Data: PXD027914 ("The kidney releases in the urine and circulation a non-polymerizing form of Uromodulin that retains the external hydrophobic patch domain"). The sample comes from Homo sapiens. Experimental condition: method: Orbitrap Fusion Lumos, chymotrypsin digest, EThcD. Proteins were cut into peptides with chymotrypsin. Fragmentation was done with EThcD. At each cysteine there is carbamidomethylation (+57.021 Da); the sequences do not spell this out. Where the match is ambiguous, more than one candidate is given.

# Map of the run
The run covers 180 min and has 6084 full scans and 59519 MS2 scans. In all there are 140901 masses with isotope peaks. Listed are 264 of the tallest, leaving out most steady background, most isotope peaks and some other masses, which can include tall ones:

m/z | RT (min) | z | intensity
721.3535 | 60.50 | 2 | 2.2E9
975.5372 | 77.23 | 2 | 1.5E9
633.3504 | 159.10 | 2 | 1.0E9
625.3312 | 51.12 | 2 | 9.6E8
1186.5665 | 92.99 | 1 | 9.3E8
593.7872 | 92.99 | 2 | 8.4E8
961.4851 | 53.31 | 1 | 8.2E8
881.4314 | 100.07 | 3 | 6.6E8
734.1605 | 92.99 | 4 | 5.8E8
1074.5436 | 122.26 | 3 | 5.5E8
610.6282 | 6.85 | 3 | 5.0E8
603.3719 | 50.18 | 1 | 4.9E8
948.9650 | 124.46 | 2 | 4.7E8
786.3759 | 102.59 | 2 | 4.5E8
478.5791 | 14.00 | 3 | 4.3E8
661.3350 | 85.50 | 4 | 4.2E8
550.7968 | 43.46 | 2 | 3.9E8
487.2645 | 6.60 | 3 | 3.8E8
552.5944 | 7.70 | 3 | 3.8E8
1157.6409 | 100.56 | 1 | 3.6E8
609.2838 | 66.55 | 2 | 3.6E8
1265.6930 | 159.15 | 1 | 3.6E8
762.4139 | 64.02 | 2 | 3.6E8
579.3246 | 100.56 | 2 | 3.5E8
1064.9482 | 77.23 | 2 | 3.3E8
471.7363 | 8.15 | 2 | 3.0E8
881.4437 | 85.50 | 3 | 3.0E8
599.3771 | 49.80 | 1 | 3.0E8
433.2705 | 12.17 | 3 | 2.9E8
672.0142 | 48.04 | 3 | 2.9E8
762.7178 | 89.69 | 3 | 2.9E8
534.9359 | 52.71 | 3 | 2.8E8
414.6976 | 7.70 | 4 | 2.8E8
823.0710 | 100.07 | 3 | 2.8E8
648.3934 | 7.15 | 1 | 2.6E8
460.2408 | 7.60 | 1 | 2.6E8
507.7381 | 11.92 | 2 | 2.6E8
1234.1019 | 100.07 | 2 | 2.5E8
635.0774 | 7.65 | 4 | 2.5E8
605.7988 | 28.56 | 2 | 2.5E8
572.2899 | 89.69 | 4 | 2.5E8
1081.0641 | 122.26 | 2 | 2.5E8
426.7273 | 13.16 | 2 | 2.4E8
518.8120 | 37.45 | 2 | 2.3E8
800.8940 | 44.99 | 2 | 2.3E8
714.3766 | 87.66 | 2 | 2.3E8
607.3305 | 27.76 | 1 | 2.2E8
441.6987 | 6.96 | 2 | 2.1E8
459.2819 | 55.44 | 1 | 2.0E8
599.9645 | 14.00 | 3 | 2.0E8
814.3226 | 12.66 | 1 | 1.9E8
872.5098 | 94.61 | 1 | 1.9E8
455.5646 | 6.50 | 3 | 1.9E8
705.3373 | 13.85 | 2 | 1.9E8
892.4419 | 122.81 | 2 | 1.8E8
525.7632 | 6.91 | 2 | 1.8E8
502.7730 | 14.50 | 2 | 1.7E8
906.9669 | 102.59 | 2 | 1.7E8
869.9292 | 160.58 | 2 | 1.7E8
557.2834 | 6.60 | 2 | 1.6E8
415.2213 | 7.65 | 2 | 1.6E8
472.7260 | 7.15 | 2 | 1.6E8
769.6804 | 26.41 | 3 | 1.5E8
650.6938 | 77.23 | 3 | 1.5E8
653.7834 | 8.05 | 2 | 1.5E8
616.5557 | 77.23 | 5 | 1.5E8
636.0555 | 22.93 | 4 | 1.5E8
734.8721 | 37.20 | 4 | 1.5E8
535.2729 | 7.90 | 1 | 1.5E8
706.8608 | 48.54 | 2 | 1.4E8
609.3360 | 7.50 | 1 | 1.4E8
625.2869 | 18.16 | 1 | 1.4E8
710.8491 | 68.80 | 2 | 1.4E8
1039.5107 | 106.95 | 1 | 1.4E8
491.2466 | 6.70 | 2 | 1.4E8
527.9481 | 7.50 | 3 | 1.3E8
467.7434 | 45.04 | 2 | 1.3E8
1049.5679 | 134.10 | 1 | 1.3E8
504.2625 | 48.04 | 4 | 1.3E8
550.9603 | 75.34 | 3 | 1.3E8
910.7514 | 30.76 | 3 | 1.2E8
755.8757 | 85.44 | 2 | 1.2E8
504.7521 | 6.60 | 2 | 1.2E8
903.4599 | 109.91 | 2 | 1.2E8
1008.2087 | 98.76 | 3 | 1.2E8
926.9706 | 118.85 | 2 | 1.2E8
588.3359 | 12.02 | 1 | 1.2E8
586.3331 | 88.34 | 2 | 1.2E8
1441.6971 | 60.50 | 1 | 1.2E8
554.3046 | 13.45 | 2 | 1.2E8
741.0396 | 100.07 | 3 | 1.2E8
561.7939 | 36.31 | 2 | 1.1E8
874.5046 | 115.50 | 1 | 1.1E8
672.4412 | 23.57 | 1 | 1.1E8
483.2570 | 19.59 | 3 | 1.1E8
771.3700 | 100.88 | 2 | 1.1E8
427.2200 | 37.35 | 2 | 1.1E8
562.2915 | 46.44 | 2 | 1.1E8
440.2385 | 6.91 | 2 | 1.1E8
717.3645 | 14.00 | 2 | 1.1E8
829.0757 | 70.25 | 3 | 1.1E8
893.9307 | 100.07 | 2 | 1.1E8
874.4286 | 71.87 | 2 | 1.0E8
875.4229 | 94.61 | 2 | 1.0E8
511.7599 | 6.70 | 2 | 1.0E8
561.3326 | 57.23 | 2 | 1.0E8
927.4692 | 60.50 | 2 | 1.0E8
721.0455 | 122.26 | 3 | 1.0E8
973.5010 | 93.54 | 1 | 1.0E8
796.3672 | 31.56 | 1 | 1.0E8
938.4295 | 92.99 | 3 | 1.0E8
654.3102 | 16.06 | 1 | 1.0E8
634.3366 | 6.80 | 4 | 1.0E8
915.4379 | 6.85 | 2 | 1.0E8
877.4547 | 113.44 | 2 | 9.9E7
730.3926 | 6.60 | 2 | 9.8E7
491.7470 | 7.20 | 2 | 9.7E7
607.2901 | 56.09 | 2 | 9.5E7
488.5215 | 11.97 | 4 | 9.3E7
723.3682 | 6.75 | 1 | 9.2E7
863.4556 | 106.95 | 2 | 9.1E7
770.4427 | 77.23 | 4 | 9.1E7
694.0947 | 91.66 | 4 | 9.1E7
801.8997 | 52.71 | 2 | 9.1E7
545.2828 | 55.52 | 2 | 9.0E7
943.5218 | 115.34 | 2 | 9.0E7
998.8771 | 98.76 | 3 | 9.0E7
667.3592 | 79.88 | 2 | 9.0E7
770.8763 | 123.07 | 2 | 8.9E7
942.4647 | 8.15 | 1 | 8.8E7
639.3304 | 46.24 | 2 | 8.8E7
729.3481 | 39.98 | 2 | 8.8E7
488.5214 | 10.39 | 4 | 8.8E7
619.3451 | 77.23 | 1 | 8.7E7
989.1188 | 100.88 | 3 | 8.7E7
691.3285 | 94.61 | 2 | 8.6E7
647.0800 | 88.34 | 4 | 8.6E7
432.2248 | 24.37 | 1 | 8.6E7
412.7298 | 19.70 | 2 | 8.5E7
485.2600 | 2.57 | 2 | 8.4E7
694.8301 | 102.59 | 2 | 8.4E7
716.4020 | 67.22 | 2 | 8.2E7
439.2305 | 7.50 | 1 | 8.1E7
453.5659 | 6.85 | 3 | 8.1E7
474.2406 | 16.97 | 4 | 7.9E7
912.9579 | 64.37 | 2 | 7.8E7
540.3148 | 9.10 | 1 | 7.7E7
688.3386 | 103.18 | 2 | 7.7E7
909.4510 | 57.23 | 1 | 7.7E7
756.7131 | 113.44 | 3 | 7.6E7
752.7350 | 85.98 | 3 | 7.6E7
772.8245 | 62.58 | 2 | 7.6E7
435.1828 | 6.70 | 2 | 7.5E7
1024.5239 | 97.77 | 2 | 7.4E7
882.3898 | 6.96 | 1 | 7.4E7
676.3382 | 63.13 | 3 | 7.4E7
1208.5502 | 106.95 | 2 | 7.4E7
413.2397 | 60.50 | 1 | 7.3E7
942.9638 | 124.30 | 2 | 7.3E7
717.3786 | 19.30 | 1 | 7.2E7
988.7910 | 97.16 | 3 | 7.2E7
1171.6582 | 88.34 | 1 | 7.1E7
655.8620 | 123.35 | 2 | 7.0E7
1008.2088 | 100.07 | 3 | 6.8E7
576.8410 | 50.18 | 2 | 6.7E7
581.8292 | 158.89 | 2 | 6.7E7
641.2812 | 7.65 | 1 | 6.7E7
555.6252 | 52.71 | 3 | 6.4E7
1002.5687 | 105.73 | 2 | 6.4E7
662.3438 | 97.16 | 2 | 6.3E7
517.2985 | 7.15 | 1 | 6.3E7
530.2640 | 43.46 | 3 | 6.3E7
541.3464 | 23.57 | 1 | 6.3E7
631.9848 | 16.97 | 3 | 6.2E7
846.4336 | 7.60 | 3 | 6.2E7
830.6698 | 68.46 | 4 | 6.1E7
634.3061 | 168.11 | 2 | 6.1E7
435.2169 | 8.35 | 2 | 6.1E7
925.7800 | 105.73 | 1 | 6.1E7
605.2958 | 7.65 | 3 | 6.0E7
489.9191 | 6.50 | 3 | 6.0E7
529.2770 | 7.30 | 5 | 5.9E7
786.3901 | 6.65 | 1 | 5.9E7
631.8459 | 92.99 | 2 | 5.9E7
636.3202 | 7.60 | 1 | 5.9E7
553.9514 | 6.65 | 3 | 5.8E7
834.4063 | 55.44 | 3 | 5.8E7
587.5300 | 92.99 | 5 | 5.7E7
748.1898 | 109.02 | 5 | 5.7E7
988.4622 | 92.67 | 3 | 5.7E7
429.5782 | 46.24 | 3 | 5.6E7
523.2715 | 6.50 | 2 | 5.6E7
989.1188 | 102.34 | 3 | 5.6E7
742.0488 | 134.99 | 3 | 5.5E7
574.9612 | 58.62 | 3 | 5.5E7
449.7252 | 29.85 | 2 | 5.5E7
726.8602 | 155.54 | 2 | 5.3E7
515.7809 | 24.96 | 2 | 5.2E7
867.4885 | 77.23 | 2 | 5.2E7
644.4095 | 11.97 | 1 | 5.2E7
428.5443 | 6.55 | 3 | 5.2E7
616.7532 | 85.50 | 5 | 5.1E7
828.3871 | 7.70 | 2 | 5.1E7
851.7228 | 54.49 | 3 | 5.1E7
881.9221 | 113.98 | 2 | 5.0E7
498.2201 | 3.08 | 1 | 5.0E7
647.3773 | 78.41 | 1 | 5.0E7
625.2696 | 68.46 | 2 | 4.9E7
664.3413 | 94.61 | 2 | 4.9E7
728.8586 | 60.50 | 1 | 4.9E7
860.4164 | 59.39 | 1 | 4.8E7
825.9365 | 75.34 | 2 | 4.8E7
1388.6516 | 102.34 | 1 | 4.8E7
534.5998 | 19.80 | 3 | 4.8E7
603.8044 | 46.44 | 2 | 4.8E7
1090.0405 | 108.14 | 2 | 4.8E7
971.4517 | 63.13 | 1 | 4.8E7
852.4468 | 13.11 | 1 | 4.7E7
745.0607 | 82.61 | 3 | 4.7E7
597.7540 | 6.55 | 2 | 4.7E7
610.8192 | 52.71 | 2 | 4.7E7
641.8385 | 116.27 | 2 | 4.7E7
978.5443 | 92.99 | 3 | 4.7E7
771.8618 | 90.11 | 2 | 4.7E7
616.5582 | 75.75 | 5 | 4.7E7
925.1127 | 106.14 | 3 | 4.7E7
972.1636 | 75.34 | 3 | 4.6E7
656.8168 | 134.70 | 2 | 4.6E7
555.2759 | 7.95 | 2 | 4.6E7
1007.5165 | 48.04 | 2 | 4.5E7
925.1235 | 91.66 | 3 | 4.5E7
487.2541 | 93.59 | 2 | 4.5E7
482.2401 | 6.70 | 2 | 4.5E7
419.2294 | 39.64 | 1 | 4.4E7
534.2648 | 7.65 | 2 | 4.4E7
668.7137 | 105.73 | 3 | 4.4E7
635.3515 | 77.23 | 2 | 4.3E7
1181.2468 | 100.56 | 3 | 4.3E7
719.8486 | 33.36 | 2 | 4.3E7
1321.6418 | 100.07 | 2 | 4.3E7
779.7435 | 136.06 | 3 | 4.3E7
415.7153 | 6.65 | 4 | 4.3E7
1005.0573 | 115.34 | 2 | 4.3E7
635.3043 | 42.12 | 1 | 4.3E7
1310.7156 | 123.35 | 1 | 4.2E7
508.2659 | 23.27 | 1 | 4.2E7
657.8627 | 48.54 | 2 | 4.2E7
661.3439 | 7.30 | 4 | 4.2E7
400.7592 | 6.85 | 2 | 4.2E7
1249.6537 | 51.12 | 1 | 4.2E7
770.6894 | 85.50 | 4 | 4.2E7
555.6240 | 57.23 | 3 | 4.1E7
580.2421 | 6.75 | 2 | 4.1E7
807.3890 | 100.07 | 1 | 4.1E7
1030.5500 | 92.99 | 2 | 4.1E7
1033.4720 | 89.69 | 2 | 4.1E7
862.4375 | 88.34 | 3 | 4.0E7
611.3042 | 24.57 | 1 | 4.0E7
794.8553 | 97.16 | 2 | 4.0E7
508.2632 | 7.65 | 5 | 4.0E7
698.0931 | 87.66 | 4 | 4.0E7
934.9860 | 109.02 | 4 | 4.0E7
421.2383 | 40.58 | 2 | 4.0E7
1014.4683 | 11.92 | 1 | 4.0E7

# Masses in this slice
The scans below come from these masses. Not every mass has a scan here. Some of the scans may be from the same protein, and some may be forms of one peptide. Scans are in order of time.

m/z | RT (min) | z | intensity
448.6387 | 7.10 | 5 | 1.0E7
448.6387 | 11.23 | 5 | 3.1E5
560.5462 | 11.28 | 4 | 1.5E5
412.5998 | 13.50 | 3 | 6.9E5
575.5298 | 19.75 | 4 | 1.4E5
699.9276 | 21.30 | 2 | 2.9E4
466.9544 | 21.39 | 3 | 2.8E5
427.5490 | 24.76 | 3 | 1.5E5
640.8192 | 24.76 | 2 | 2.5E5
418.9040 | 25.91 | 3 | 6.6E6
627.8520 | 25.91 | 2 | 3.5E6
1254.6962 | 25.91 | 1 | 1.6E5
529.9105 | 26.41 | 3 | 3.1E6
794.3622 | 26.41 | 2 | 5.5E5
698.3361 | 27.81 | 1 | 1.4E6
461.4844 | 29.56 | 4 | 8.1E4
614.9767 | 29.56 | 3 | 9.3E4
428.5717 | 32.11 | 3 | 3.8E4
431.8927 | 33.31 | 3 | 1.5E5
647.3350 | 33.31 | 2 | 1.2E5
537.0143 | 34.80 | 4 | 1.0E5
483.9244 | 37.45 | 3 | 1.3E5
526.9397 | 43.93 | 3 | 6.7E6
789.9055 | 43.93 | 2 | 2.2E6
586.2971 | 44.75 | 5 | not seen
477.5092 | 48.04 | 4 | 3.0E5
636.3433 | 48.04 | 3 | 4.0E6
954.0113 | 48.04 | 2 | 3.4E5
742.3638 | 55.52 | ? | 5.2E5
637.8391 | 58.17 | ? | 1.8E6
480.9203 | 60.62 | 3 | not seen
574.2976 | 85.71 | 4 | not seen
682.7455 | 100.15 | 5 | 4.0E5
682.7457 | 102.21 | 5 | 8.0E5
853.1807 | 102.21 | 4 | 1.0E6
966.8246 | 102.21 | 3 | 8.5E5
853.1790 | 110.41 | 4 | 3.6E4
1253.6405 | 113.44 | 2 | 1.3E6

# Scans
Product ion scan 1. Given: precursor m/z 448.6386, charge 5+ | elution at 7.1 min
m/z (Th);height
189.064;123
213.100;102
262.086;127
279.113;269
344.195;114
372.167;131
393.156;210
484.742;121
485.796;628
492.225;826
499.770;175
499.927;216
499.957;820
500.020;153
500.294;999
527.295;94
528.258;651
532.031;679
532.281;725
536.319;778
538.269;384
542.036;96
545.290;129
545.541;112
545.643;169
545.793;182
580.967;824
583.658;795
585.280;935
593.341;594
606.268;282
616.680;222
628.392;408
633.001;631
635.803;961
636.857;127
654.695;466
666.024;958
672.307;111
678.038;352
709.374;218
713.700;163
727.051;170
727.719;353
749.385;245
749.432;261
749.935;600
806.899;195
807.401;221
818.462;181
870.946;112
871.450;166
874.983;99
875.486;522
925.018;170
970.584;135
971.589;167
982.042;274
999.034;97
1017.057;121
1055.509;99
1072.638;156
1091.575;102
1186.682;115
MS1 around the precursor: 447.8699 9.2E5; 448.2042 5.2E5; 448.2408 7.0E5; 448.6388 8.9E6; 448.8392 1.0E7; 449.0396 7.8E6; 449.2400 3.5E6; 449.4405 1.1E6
Proposed peptide: TCNVNHKPSNTKVDKRVEL [99%]
Peak labels: b2 262.086; c2 279.113; z3 344.195; c6^2 372.167; c3 393.156; c8^2 484.742; z8^2 485.796; c4 492.225; c13^3 499.927; z13^3 499.957; z4 500.294; c9^2 528.258; z9^2 536.319; c14^3 538.269; z14^3 545.643; c15^3 580.967; z15^3 583.658; c10^2 585.280; z10^2 593.341; c5 606.268; z16^3 616.680; z5 628.392; c16^3 633.001; c11^2 635.803; z11^2 636.857; z17^3 654.695; c17^3 666.024; c13^2 749.385; z13^2 749.432; c14^2 806.899; c14^2 13C 807.401; c15^2 870.946; c15^2 13C 871.450; z15^2 874.983; z8 970.584; z8+1 971.589; c9 1055.509; z9+1 1072.638; z10+1 1186.682

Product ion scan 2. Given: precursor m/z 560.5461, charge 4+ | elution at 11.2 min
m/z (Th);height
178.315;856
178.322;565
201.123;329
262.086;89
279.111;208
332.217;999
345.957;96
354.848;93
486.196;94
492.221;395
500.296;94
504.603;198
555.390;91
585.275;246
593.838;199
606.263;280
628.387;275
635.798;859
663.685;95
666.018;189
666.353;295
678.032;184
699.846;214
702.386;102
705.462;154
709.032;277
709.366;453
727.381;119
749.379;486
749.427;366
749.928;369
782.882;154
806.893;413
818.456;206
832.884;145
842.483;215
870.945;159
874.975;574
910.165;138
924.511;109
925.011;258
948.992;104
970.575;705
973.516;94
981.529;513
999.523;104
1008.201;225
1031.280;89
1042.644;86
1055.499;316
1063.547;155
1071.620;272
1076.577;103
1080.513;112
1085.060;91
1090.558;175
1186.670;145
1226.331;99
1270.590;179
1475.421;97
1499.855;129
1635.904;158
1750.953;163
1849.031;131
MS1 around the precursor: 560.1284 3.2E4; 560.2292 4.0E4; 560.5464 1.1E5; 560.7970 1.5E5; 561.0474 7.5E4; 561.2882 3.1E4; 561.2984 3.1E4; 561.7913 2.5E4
Same neutral mass as scan 1, at another charge, but 4 min later. Shared peaks include scan 1's c14^2, c15^2, c17^3, z4, z5, z8, z13^2 and z15^2.
Proposed peptide: TCNVNHKPSNTKVDKRVEL [99%]
Peak labels: b2 262.086; c2 279.111; c4 492.221; z4 500.296; c10^2 585.275; c5 606.263; z5 628.387; c11^2 635.798; c17^3 666.018; c17^3 13C 666.353; c12^2 699.846; c18^3 709.032; c18^3 13C 709.366; c13^2 749.379; z13^2 749.427; z13^2 13C 749.928; c14^2 806.893; z7 842.483; c15^2 870.945; z15^2 874.975; z16^2 924.511; c16^2 948.992; z8 970.575; z17^2 981.529; c9 1055.499; z9 1071.620; z10+1 1186.670; c11 1270.590; z14+1 1635.904; z16+1 1849.031

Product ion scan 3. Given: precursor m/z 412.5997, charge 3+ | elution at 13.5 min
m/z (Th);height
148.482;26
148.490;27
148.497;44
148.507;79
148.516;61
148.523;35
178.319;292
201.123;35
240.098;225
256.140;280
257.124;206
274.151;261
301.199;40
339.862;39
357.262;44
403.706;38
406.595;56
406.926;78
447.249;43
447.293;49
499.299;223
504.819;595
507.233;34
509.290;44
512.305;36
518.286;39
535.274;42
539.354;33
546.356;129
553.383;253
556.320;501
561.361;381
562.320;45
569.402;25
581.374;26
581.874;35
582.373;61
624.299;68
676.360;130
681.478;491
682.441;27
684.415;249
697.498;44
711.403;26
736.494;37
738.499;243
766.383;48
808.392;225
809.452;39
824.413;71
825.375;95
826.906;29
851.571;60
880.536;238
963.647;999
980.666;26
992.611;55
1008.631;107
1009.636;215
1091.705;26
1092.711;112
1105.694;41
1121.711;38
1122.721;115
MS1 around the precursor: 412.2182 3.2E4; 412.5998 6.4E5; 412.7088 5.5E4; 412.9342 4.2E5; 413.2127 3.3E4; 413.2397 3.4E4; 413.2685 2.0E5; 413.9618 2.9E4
Proposed peptide: QQKPGKVPKLL [99%]
Peak labels: b2-17 240.098; b2 257.124; c2 274.151; z3 357.262; precursor-18^3 406.595; precursor-17^3 406.926; c4 499.299; c9^2 504.819; z10^2 546.356; z5 553.383; c5 556.320; c10^2 561.361; y5 569.402; z6 681.478; c6 684.415; y6 697.498; z7 738.499; y8 851.571; c8 880.536; z9 963.647; c9 1008.631; z10 1091.705; z10+1 1092.711; c10 1121.711

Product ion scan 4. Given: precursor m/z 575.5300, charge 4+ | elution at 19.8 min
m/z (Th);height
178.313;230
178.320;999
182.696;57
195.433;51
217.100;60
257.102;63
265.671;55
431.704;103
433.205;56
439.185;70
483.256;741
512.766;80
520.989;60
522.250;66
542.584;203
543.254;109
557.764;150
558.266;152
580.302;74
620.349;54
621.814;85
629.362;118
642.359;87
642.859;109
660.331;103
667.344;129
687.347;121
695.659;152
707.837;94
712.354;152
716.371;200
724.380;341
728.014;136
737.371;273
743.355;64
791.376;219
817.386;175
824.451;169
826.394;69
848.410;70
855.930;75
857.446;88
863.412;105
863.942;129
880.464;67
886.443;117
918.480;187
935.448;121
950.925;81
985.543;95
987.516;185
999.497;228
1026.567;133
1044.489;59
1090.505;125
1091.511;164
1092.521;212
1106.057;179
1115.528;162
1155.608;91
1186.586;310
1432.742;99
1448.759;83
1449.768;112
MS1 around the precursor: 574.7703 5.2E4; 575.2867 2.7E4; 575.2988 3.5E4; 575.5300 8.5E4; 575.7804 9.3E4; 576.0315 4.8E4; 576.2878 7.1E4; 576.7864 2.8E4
Proposed peptide: TLPATQCPDGKSVTCHVKHY [99%]
Peak labels: z9^2 557.764; z9^2 13C 558.266; z10^2 621.814; c6 629.362; z5 667.344; y18^3 695.659; z12^2 707.837; c19^3 712.354; z19^3 728.014; c14^2 737.371; c15^2 817.386; c8 886.443; c17^2 935.448; z16^2 950.925; c18^2 999.497; z19^2 1091.511; z9+1 1115.528; c11 1186.586

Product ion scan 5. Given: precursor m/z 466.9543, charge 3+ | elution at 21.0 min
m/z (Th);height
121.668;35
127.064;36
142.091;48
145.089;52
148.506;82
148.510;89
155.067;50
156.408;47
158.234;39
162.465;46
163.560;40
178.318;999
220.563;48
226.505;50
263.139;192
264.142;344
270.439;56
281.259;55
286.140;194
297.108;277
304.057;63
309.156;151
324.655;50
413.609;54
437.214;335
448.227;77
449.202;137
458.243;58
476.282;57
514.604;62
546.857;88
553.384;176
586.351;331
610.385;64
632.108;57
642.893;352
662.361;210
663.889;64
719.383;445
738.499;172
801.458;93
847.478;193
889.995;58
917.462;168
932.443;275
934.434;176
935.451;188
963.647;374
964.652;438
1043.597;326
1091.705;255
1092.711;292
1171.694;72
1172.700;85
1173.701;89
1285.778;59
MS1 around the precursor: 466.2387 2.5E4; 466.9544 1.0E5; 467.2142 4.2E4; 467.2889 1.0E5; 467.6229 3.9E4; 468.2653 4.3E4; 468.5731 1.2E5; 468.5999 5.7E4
Relative to scan 3, this peptide measures about 163.06 Da heavier. Shared peaks include that scan's z5, z7, z9 and z10. Shifted by that mass: that scan's c2 to 437.214 (c3 here), c4 to 662.361 (c5 here), c5 to 719.383 (c6 here), c6 to 847.478 (c7 here), c8 to 1043.597 (c9 here).
Proposed peptide: YQQKPGKVPKLL [99%]
Peak labels: c2 309.156; c3 437.214; z5 553.384; c10^2 586.351; z11^2 610.385; c11^2 642.893; c5 662.361; c6 719.383; z7 738.499; c7 847.478; z9 963.647; z9+1 964.652; c9 1043.597; z10 1091.705; z10+1 1092.711; c10 1171.694; c10 13C 1172.700; c10 13C2 1173.701

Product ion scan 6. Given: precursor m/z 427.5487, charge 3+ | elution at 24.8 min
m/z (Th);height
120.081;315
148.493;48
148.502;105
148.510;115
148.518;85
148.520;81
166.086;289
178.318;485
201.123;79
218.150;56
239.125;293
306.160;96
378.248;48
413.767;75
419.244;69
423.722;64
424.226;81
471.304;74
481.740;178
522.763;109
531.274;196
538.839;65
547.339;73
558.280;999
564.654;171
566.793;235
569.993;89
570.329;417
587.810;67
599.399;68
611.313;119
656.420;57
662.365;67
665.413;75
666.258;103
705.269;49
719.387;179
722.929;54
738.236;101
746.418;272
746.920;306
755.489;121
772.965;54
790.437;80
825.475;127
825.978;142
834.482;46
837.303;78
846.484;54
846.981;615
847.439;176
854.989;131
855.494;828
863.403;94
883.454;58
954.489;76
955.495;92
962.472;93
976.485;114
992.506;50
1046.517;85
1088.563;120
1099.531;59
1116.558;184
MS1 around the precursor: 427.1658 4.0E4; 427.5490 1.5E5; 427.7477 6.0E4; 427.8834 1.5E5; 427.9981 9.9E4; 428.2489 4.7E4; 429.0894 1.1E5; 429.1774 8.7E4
Proposed peptide: KCLKDGAGDVAF [99%]
Peak labels: immonium F 120.081; y1 166.086; c2 306.160; c3 419.244; c8^2 424.226; c9^2 481.740; b10^2 522.763; c10^2 531.274; c4 547.339; b11^2 558.280; c11^2 566.793; c5 662.365; c6 719.387; c8 847.439; z9 863.403; c9 962.472; z10 976.485; y10 992.506

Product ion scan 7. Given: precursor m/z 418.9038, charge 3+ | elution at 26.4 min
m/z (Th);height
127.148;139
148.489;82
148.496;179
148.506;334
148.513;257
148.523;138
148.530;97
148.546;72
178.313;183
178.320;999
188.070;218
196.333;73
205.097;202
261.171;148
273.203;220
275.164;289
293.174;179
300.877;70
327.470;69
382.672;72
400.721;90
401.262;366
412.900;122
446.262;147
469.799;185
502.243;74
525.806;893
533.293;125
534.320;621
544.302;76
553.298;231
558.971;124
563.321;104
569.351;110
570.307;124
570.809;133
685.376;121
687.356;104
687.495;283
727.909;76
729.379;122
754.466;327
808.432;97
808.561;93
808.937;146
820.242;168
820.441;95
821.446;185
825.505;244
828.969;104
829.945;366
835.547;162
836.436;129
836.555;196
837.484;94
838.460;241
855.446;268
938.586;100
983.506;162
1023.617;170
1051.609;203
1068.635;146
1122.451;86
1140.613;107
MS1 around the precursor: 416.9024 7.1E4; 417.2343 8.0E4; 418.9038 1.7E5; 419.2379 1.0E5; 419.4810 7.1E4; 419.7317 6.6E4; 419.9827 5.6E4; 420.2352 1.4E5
Proposed peptide: VRQAPGKALEW [99%]
Peak labels: y1 205.097; c2 273.203; y7^2 400.721; c3 401.262; precursor-18^3 412.900; c9^2 469.799; z4 502.243; b10^2 525.806; c10^2 534.320; c5 569.351; z10^2 570.307; z10^2 13C 570.809; z6 687.356; c7 754.466; c8 825.505; z8 855.446; c9 938.586; z9 983.506; z10+1 1140.613

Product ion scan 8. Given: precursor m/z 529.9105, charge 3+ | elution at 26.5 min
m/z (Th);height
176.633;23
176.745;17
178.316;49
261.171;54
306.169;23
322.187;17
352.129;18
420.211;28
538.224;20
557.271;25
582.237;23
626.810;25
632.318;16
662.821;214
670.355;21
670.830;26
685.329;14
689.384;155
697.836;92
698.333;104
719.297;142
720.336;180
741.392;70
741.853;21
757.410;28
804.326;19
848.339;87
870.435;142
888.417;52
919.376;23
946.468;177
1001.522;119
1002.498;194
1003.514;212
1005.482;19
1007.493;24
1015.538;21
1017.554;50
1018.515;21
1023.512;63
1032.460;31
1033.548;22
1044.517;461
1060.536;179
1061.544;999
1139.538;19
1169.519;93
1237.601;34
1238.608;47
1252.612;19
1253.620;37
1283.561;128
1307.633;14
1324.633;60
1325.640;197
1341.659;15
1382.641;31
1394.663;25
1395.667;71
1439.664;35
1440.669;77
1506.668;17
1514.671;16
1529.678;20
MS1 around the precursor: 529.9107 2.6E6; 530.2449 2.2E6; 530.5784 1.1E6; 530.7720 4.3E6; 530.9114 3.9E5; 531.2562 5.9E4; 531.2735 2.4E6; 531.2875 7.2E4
Proposed peptide: SCSVMHEALHNRF [99%]
Peak labels: z2 306.169; y2 322.187; c3 352.129; z3 420.211; z4 557.271; c5 582.237; z11^2 662.821; z5 670.355; y11^2 670.830; c6 719.297; c12^2 720.336; z6 741.392; y6 757.410; c7 848.339; z7 870.435; c8 919.376; z8 1007.493; y8 1023.512; c9 1032.460; z9+1 1139.538; c10 1169.519; z10 1237.601; z10+1 1238.608; y10 1253.620; c11 1283.561; z11 1324.633; z11+1 1325.640; c12 1439.664

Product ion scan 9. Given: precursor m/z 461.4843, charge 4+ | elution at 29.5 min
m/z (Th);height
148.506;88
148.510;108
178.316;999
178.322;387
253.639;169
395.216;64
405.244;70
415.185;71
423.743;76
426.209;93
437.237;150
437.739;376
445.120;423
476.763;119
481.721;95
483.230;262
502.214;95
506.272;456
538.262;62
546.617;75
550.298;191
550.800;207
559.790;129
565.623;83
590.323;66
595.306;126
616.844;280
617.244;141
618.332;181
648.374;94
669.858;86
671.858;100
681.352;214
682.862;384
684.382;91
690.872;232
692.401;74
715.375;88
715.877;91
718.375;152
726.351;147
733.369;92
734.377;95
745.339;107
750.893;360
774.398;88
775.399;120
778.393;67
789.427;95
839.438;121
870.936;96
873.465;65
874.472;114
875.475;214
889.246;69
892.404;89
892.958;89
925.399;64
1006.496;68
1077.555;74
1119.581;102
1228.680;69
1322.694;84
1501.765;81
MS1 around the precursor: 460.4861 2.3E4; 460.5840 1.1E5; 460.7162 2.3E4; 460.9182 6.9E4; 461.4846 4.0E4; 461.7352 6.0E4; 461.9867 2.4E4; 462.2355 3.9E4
Proposed peptide: SSPHGKDLLFKDSAHGF [99%]
Peak labels: z4 415.185; c4 426.209; c9^2 476.763; c5 483.230; z5 502.214; c15^3 546.617; c10^2 550.298; c10^2 13C 550.800; z10^2 559.790; c16^3 565.623; z6 617.244; c12^2 671.858; z12^2 681.352; c13^2 715.375; c13^2 13C 715.877; c7 726.351; b14-18^2 733.369; z7 745.339; c14^2 750.893; z14^2 778.393; c8 839.438; z8 892.404; z9+1 1006.496; z10+1 1119.581

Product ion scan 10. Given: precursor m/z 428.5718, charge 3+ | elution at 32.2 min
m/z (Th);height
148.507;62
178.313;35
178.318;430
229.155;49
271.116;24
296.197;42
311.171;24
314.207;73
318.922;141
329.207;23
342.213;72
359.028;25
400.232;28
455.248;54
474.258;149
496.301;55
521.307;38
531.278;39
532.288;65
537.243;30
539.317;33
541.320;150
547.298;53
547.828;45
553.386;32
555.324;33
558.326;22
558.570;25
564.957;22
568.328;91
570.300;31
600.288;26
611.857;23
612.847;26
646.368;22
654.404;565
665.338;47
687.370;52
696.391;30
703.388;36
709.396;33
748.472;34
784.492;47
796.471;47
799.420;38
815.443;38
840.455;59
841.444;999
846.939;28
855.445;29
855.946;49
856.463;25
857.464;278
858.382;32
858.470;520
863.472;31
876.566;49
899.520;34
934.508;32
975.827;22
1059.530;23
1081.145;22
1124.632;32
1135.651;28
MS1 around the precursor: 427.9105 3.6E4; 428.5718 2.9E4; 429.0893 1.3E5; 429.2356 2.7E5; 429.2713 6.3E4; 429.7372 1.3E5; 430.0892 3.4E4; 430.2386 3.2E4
Proposed peptide: YAVAVVKKDSGF [90%]
Peak labels: c9^2 496.301; c5 521.307; z5 537.243; c11^2 568.328; z6 665.338; c7 748.472; z8 863.472; c8 876.566; z9 934.508; c11 1135.651

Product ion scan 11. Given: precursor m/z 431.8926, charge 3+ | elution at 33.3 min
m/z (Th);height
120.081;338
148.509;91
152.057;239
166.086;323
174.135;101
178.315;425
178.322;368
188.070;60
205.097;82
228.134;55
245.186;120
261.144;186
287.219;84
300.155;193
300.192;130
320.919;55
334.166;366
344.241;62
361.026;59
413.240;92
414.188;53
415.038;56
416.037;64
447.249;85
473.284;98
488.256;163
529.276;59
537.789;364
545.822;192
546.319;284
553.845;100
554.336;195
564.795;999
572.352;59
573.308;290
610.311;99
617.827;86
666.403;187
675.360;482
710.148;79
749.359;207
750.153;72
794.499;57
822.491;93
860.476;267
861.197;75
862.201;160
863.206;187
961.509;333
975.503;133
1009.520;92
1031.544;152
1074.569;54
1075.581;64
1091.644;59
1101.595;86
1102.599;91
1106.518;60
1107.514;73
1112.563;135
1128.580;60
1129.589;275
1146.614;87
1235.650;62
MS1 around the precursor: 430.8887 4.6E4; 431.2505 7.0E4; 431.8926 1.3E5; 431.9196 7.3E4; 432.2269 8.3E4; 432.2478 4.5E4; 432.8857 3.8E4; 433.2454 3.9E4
Proposed peptide: RCLVEKGDVAF [99%]
Peak labels: immonium F 120.081; y1 166.086; c1 174.135; c2 334.166; c3 447.249; c8^2 488.256; b9^2 529.276; c9^2 537.789; c4 546.319; b10^2 564.795; c10^2 573.308; c5 675.360; z7 749.359; c7 860.476; z9 961.509; c8 975.503; c9 1074.569; c9 13C 1075.581; b10 1128.580

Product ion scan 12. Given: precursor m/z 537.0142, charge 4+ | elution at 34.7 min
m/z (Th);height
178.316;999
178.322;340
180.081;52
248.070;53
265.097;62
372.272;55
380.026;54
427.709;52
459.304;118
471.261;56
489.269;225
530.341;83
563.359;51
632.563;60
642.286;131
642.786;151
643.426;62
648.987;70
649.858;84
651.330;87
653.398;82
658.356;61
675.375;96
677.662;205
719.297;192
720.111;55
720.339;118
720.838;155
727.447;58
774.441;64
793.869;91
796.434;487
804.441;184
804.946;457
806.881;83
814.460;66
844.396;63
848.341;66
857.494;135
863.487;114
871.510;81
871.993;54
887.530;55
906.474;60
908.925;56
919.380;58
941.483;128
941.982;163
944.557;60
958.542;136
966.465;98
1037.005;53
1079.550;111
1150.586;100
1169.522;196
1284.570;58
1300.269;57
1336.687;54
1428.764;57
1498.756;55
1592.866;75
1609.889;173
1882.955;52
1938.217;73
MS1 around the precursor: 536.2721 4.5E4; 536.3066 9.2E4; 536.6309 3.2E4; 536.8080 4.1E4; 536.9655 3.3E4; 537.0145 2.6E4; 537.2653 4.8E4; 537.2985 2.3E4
Relative to scan 8, this peptide measures about 557.32 Da heavier. Recurring here: that scan's c6, c7, c8, c10 and c12^2. Shifted by that mass, divided by the ion's charge: that scan's z2 to 863.487 (z7 here), z11^2 to 941.483 (z16^2 here).
Proposed peptide: SCSVMHEALHNRFTQKSL [99%]
Peak labels: b2 248.070; c2 265.097; z8^2 489.269; c11^2 642.286; c11^2 13C 642.786; z11^2 649.858; c17^3 677.662; c6 719.297; c12^2 720.339; c12^2 13C 720.838; c13^2 793.869; c14^2 844.396; c7 848.341; z7 863.487; c8 919.380; z16^2 941.483; z16^2 13C 941.982; c10 1169.522; z12+1 1428.764; z16+1 1882.955

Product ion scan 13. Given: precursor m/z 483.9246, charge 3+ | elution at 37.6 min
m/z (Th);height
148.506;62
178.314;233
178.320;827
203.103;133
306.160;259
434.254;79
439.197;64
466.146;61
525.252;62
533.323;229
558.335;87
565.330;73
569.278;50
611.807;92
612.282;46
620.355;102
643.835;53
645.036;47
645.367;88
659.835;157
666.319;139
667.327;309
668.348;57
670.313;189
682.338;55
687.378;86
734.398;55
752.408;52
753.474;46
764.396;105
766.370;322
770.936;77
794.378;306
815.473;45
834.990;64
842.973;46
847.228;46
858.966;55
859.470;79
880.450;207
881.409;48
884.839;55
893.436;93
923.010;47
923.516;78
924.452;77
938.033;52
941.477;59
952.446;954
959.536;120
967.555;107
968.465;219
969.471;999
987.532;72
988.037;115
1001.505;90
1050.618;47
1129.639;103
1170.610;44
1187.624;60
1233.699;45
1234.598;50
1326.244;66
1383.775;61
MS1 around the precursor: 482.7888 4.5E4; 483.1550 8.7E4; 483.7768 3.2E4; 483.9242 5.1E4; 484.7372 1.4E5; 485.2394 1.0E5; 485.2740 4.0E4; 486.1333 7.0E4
Proposed peptide: AKNLNEKDYELL [90%]
Peak labels: c5 558.335; c10^2 611.807; b11^2 659.835; c11^2 668.348; c6 687.378; z6 764.396; c7 815.473; z7 893.436; z10 1234.598

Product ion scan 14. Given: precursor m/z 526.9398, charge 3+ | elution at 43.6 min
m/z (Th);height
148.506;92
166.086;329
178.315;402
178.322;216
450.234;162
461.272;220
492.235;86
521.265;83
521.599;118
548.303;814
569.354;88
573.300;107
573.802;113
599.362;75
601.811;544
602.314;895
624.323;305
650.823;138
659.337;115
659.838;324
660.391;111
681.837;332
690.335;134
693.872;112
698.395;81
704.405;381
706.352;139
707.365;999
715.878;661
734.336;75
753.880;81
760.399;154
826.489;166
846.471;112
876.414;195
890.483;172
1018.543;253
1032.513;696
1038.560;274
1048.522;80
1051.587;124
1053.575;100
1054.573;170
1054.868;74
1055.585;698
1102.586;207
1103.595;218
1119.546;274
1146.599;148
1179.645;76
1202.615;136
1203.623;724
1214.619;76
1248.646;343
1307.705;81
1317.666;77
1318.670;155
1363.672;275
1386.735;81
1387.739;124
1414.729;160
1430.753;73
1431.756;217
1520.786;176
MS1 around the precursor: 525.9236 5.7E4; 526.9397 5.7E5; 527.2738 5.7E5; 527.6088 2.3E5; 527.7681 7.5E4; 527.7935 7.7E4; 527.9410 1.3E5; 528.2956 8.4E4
Proposed peptide: TVDKSRWQQGNIF [99%]
Peak labels: y1 166.086; y4 450.234; c4 461.272; precursor-17^3 521.265; precursor-17^3 13C 521.599; c5 548.303; c9^2 573.802; c10^2 602.314; z10^2 624.323; b11^2 650.823; c11^2 659.337; z11^2 681.837; z6 690.335; c6 704.405; y6 706.352; b12^2 707.365; c12^2 715.878; z7 876.414; c7 890.483; c8 1018.543; z8 1032.513; y8 1048.522; z9 1119.546; c9 1146.599; c10-1 1202.615; c10 1203.623; z10+1 1248.646; c11 1317.666; z11+1 1363.672; c12 1430.753

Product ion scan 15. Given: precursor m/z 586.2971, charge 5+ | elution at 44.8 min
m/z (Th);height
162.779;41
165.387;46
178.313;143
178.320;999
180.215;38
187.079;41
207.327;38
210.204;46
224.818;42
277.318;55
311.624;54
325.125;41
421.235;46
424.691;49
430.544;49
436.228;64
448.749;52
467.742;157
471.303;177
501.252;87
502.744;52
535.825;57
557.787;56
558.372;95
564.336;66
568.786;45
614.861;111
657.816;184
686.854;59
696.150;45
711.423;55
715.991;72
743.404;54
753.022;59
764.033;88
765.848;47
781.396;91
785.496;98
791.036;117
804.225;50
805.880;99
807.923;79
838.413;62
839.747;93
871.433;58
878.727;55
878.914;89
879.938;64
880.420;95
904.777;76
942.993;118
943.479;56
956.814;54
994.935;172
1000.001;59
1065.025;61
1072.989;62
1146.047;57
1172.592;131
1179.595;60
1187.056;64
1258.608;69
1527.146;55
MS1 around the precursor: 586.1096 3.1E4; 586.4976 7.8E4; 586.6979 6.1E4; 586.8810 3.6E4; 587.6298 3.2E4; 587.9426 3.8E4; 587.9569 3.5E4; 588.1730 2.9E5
Proposed peptide: VTAIRNLREGTCPEAPTDECKPVKW [99%]
Peak labels: c8^2 471.303; c9^2 535.825; c5 558.372; c10^2 564.336; c11^2 614.861; z11^2 657.816; c13^2 743.404; z19^3 753.022; c7 785.496; z20^3 791.036; c14^2 807.923; c22^3 838.413; c23^3 871.433; c18^2 1000.001

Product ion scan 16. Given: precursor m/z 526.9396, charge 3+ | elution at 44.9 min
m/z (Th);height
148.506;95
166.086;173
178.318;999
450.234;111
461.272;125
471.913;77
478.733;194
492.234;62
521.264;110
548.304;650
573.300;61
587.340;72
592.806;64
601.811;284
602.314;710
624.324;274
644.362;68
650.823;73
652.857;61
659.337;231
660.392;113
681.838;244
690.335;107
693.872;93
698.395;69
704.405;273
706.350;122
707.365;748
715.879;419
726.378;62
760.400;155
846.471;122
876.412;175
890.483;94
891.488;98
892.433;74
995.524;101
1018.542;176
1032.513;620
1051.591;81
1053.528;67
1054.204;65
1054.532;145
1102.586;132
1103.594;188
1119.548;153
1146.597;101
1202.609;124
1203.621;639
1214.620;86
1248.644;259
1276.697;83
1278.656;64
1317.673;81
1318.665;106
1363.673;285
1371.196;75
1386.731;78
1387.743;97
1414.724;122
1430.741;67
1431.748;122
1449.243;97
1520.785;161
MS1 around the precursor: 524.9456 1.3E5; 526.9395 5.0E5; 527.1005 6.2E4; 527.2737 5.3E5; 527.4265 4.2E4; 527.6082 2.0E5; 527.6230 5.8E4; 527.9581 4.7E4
The same precursor as scan 14. Shared peaks include that scan's y4, y6, z6, z7, z8, z9, z10^2 and z11^2.
Proposed peptide: TVDKSRWQQGNIF [99%]
Peak labels: y1 166.086; y4 450.234; c4 461.272; precursor-17^3 521.264; c5 548.304; c10^2 602.314; z10^2 624.324; b11^2 650.823; c11^2 659.337; z11^2 681.838; z6 690.335; c6 704.405; y6 706.350; b12^2 707.365; c12^2 715.879; z7 876.412; c7 890.483; c7 13C 891.488; y7 892.433; c8 1018.542; z8 1032.513; z9 1119.548; c9 1146.597; c10-1 1202.609; c10 1203.621; z10+1 1248.644; c11 1317.673; z11+1 1363.673; c12 1430.741

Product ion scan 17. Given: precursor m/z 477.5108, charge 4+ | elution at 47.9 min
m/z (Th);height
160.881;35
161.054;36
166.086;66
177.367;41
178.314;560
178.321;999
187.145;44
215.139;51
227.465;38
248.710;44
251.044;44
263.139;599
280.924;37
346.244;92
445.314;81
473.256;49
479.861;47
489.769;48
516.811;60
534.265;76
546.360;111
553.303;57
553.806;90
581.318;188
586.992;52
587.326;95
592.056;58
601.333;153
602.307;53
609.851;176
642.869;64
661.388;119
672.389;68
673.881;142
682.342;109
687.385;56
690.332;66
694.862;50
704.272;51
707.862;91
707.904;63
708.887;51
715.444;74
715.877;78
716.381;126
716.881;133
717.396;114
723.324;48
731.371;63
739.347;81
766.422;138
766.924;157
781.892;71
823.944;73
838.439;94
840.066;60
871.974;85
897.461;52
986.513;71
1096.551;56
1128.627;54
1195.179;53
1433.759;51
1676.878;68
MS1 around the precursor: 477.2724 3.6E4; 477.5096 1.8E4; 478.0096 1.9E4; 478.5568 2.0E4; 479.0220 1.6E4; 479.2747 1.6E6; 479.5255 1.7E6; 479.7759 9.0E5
Against scan 14, this peptide measures about 328.22 Da heavier. Shared peaks include scan 14's y1 and z6. Moved by the same mass, divided by the ion's charge: that scan's c10^2 to 766.422 (c13^2 here).
Proposed peptide: SKLTVDKSRWQQGNIF [99%]
Peak labels: y1 166.086; c3 346.244; precursor-17^4 473.256; c9^2 516.811; c5 546.360; b15^3 581.318; c15^3 586.992; c15^3 13C 587.326; b10^2 601.333; c10^2 609.851; c6 661.388; c11^2 673.881; z6 690.332; z12^2 731.371; c13^2 766.422; c13^2 13C 766.924; z13^2 781.892; z14^2 838.439; z14+1 1676.878

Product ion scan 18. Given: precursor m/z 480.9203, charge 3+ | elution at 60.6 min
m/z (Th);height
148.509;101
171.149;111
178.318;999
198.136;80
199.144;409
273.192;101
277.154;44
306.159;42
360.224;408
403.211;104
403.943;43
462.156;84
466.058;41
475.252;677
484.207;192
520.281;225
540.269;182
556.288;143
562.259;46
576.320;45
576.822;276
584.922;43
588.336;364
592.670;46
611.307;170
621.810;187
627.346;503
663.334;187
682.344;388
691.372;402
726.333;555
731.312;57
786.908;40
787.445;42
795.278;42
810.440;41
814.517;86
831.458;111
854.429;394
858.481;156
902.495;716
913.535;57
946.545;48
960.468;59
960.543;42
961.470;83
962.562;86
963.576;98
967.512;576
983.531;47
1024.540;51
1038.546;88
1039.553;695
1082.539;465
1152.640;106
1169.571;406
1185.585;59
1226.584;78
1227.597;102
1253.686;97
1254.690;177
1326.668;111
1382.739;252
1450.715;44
Proposed peptide: VVGSDLKDAHLTW [99%]
Peak labels: a2 171.149; b2 199.144; c3 273.192; z5^2 306.159; c4 360.224; z3 403.211; c5 475.252; c10^2 520.281; z4 540.269; y4 556.288; c11^2 576.822; c6 588.336; z5 611.307; y11^2 621.810; c12^2 627.346; z12^2 663.334; z6 726.333; c8 831.458; z7 854.429; c9 902.495; z8 967.512; y8 983.531; c10-1 1038.546; c10 1039.553; z9 1082.539; c11 1152.640; z10 1169.571; y10 1185.585; z11 1226.584; z11+1 1227.597; c12 1253.686; z12+1 1326.668

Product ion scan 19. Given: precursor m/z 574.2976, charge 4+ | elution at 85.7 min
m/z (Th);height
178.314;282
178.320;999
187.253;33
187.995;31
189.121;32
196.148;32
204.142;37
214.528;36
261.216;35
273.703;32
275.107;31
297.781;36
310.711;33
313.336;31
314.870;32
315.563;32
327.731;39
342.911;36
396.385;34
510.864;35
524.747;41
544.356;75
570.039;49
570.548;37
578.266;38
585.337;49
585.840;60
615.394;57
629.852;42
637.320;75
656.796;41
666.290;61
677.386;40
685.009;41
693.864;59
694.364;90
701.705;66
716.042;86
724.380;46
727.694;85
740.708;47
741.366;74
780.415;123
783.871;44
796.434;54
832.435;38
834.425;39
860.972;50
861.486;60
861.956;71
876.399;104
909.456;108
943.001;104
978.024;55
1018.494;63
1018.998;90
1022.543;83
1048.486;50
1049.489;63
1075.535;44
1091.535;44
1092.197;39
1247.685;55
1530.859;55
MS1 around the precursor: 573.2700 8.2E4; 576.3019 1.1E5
Proposed peptide: YCDLPEPRKPLEKAVANFF [90%]
Peak labels: c8^2 524.747; precursor-17^4 570.039; c10^2 637.320; c5 666.290; c11^2 693.864; c11^2 13C 694.364; c18^3 716.042; z7 780.415; y7 796.434; z8 909.456; c16^2 943.001; z17^2 978.024; z9 1022.543; c8 1048.486; c8 13C 1049.489; z11 1247.685

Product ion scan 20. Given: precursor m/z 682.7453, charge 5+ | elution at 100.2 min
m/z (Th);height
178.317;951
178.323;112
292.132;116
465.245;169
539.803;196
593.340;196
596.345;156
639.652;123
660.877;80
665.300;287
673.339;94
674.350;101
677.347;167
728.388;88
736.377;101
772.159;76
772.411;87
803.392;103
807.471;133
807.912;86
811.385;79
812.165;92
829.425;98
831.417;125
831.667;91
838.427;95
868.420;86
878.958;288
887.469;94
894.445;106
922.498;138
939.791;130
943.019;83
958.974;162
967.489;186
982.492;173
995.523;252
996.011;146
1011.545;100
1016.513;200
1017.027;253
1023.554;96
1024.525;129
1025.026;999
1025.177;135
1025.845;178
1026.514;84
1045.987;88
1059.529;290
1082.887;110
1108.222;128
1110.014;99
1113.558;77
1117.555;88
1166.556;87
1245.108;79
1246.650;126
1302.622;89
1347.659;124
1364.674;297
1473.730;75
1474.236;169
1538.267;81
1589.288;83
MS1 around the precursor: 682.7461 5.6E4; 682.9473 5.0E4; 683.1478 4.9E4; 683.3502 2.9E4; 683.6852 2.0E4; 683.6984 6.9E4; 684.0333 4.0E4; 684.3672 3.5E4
Proposed peptide: AFTQKTIDRLAGKPTHINVSVVM(+15.99)AEADGTCY [90%]
Peak labels: c4 465.245; c9^2 539.803; c5 593.340; c10^2 596.345; c7 807.471; b8-18 887.469; c8 922.498; c28^3 995.523; y19-17^2 1045.987; z30^3 1108.222; y21-17^2 1110.014; y30^3 1113.558; y22-17^2 1166.556; z23^2 1245.108; z24^2 1302.622; z27^2 1473.730; z27^2 13C 1474.236

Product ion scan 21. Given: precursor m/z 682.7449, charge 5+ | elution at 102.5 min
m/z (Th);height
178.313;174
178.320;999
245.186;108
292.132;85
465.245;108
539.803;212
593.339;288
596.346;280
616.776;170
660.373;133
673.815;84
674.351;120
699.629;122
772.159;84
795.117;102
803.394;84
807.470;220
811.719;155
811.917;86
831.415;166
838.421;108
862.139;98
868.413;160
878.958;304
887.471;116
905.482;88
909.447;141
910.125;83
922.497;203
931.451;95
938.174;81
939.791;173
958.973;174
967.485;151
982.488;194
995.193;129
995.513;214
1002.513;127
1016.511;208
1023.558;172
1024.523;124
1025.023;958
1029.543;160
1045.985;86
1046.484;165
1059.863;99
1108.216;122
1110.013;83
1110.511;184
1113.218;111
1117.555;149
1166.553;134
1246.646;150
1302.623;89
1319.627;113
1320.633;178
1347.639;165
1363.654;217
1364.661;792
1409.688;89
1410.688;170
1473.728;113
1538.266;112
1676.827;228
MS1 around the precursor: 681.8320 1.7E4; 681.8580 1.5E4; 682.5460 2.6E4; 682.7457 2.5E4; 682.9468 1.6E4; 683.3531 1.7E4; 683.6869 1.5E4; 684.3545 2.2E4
The same precursor as scan 20, but 2 min later. Shared peaks include that scan's c5, c7, c8, c9^2, c10^2, z24^2, z27^2 and z30^3.
Proposed peptide: AFTQKTIDRLAGKPTHINVSVVM(+15.99)AEADGTCY [90%]
Peak labels: c4 465.245; c9^2 539.803; c5 593.339; c10^2 596.346; c12^2 660.373; c7 807.470; c8 922.497; c26^3 938.174; y19-17^2 1045.985; z19^2 1046.484; z30^3 1108.216; y21-17^2 1110.013; z21^2 1110.511; y22-17^2 1166.553; z24^2 1302.623; z26^2 1409.688; z27^2 1473.728

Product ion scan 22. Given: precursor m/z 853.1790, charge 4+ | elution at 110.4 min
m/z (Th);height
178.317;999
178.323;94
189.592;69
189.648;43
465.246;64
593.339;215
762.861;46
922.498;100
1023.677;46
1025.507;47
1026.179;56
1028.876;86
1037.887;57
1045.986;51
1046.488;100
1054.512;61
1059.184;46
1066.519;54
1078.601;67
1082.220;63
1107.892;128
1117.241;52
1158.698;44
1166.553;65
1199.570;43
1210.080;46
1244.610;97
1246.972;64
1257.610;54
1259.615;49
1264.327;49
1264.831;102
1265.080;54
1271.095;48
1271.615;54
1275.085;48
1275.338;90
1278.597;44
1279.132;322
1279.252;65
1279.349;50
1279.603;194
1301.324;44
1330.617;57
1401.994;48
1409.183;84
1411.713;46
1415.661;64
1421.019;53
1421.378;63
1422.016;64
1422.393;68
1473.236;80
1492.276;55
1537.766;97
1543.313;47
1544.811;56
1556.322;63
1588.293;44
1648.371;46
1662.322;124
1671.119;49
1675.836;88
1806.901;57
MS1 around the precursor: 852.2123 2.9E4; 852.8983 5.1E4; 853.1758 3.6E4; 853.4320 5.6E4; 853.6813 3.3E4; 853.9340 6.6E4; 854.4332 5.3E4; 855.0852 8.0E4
Same neutral mass as scan 21, in a different charge state, but 8 min later. Recurring here: scan 21's c4, c5, c8 and z19^2.
Proposed peptide: AFTQKTIDRLAGKPTHINVSVVM(+15.99)AEADGTCY [90%]
Peak labels: c4 465.246; c5 593.339; c8 922.498; z28^3 1025.507; y19-17^2 1045.986; z19^2 1046.488; y19^2 1054.512; z29^3 1059.184; c9 1078.601; y22-17^2 1166.553; y23-17^2 1244.610; y26-17^2 1409.183; y27-17^2 1473.236; z28^2 1537.766; c29^2 1543.313; z29^2 1588.293

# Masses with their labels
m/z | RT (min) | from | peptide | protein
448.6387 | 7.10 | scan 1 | TCNVNHKPSNTKVDKRVEL | IGHG3
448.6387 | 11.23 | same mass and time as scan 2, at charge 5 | TCNVNHKPSNTKVDKRVEL | IGHG3
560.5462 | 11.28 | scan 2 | TCNVNHKPSNTKVDKRVEL | IGHG3
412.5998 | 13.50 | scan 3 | QQKPGKVPKLL | IGKV1-27
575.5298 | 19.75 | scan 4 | TLPATQCPDGKSVTCHVKHY | Immunoglobulin alpha-2 heavy chain (P0DOX2) (or a close relative)
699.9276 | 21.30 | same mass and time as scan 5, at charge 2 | YQQKPGKVPKLL | IGKV1-27
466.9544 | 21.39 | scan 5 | YQQKPGKVPKLL | IGKV1-27
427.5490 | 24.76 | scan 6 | KCLKDGAGDVAF | TF
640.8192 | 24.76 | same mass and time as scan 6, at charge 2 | KCLKDGAGDVAF | TF
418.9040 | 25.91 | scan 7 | VRQAPGKALEW | Immunoglobulin alpha-2 heavy chain (P0DOX2)
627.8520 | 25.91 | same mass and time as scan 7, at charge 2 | VRQAPGKALEW | Immunoglobulin alpha-2 heavy chain (P0DOX2)
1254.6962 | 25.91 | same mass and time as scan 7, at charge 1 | VRQAPGKALEW | Immunoglobulin alpha-2 heavy chain (P0DOX2)
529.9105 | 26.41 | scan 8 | SCSVMHEALHNRF | IGHG3
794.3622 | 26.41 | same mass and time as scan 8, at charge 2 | SCSVMHEALHNRF | IGHG3
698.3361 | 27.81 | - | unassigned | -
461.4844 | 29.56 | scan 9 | SSPHGKDLLFKDSAHGF | TF
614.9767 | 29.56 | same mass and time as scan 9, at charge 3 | SSPHGKDLLFKDSAHGF | TF
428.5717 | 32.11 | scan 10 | YAVAVVKKDSGF | TF
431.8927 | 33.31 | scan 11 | RCLVEKGDVAF | TF
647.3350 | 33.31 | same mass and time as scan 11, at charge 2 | RCLVEKGDVAF | TF
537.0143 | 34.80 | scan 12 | SCSVMHEALHNRFTQKSL | IGHG3
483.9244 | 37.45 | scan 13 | AKNLNEKDYELL | TF
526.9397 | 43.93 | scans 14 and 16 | TVDKSRWQQGNIF | IGHG3
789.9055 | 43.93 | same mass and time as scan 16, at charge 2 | TVDKSRWQQGNIF | IGHG3
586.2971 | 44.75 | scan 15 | VTAIRNLREGTCPEAPTDECKPVKW | TF
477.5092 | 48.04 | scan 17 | SKLTVDKSRWQQGNIF | IGHG3
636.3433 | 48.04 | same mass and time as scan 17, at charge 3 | SKLTVDKSRWQQGNIF | IGHG3
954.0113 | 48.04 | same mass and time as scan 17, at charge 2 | SKLTVDKSRWQQGNIF | IGHG3
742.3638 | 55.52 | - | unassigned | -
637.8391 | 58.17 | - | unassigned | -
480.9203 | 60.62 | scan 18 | VVGSDLKDAHLTW | Immunoglobulin delta heavy chain (P0DOX3) (or a close relative)
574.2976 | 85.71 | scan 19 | YCDLPEPRKPLEKAVANFF | TF
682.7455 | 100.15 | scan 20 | AFTQKTIDRLAGKPTHINVSVVM(+15.99)AEADGTCY | Immunoglobulin alpha-2 heavy chain (P0DOX2)
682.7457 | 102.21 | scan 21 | AFTQKTIDRLAGKPTHINVSVVM(+15.99)AEADGTCY | Immunoglobulin alpha-2 heavy chain (P0DOX2)
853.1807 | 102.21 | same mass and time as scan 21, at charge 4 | AFTQKTIDRLAGKPTHINVSVVM(+15.99)AEADGTCY | Immunoglobulin alpha-2 heavy chain (P0DOX2)
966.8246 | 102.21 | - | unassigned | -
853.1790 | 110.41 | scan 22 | AFTQKTIDRLAGKPTHINVSVVM(+15.99)AEADGTCY | Immunoglobulin alpha-2 heavy chain (P0DOX2)
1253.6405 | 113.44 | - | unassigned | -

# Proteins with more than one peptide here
- Scans 1, 2, 8, 12, 14, 16 and 17: 5 peptides of Immunoglobulin heavy constant gamma 3 (IGHG3, P01860). These scans cover residues 82-100 and 338-371 of its 446 residues.
- Scans 3 and 5: 2 peptides of Immunoglobulin kappa variable 1-27 (IGKV1-27, A0A075B6S5). These scans cover residues 58-69 of its 117 residues.
- Scans 4, 7, 20, 21 and 22: 3 peptides of Immunoglobulin alpha-2 heavy chain (P0DOX2). These scans cover residues 37-47, 186-205 and 425-455 of its 455 residues. 1 of the peptides could also come from a close relative.
- Scans 6, 9, 10, 11, 13, 15 and 19: 7 peptides of Serotransferrin (TF, P02787). These scans cover residues 115-126, 155-173, 212-223, 305-321, 339-363, 541-551 and 570-581 of its 698 residues.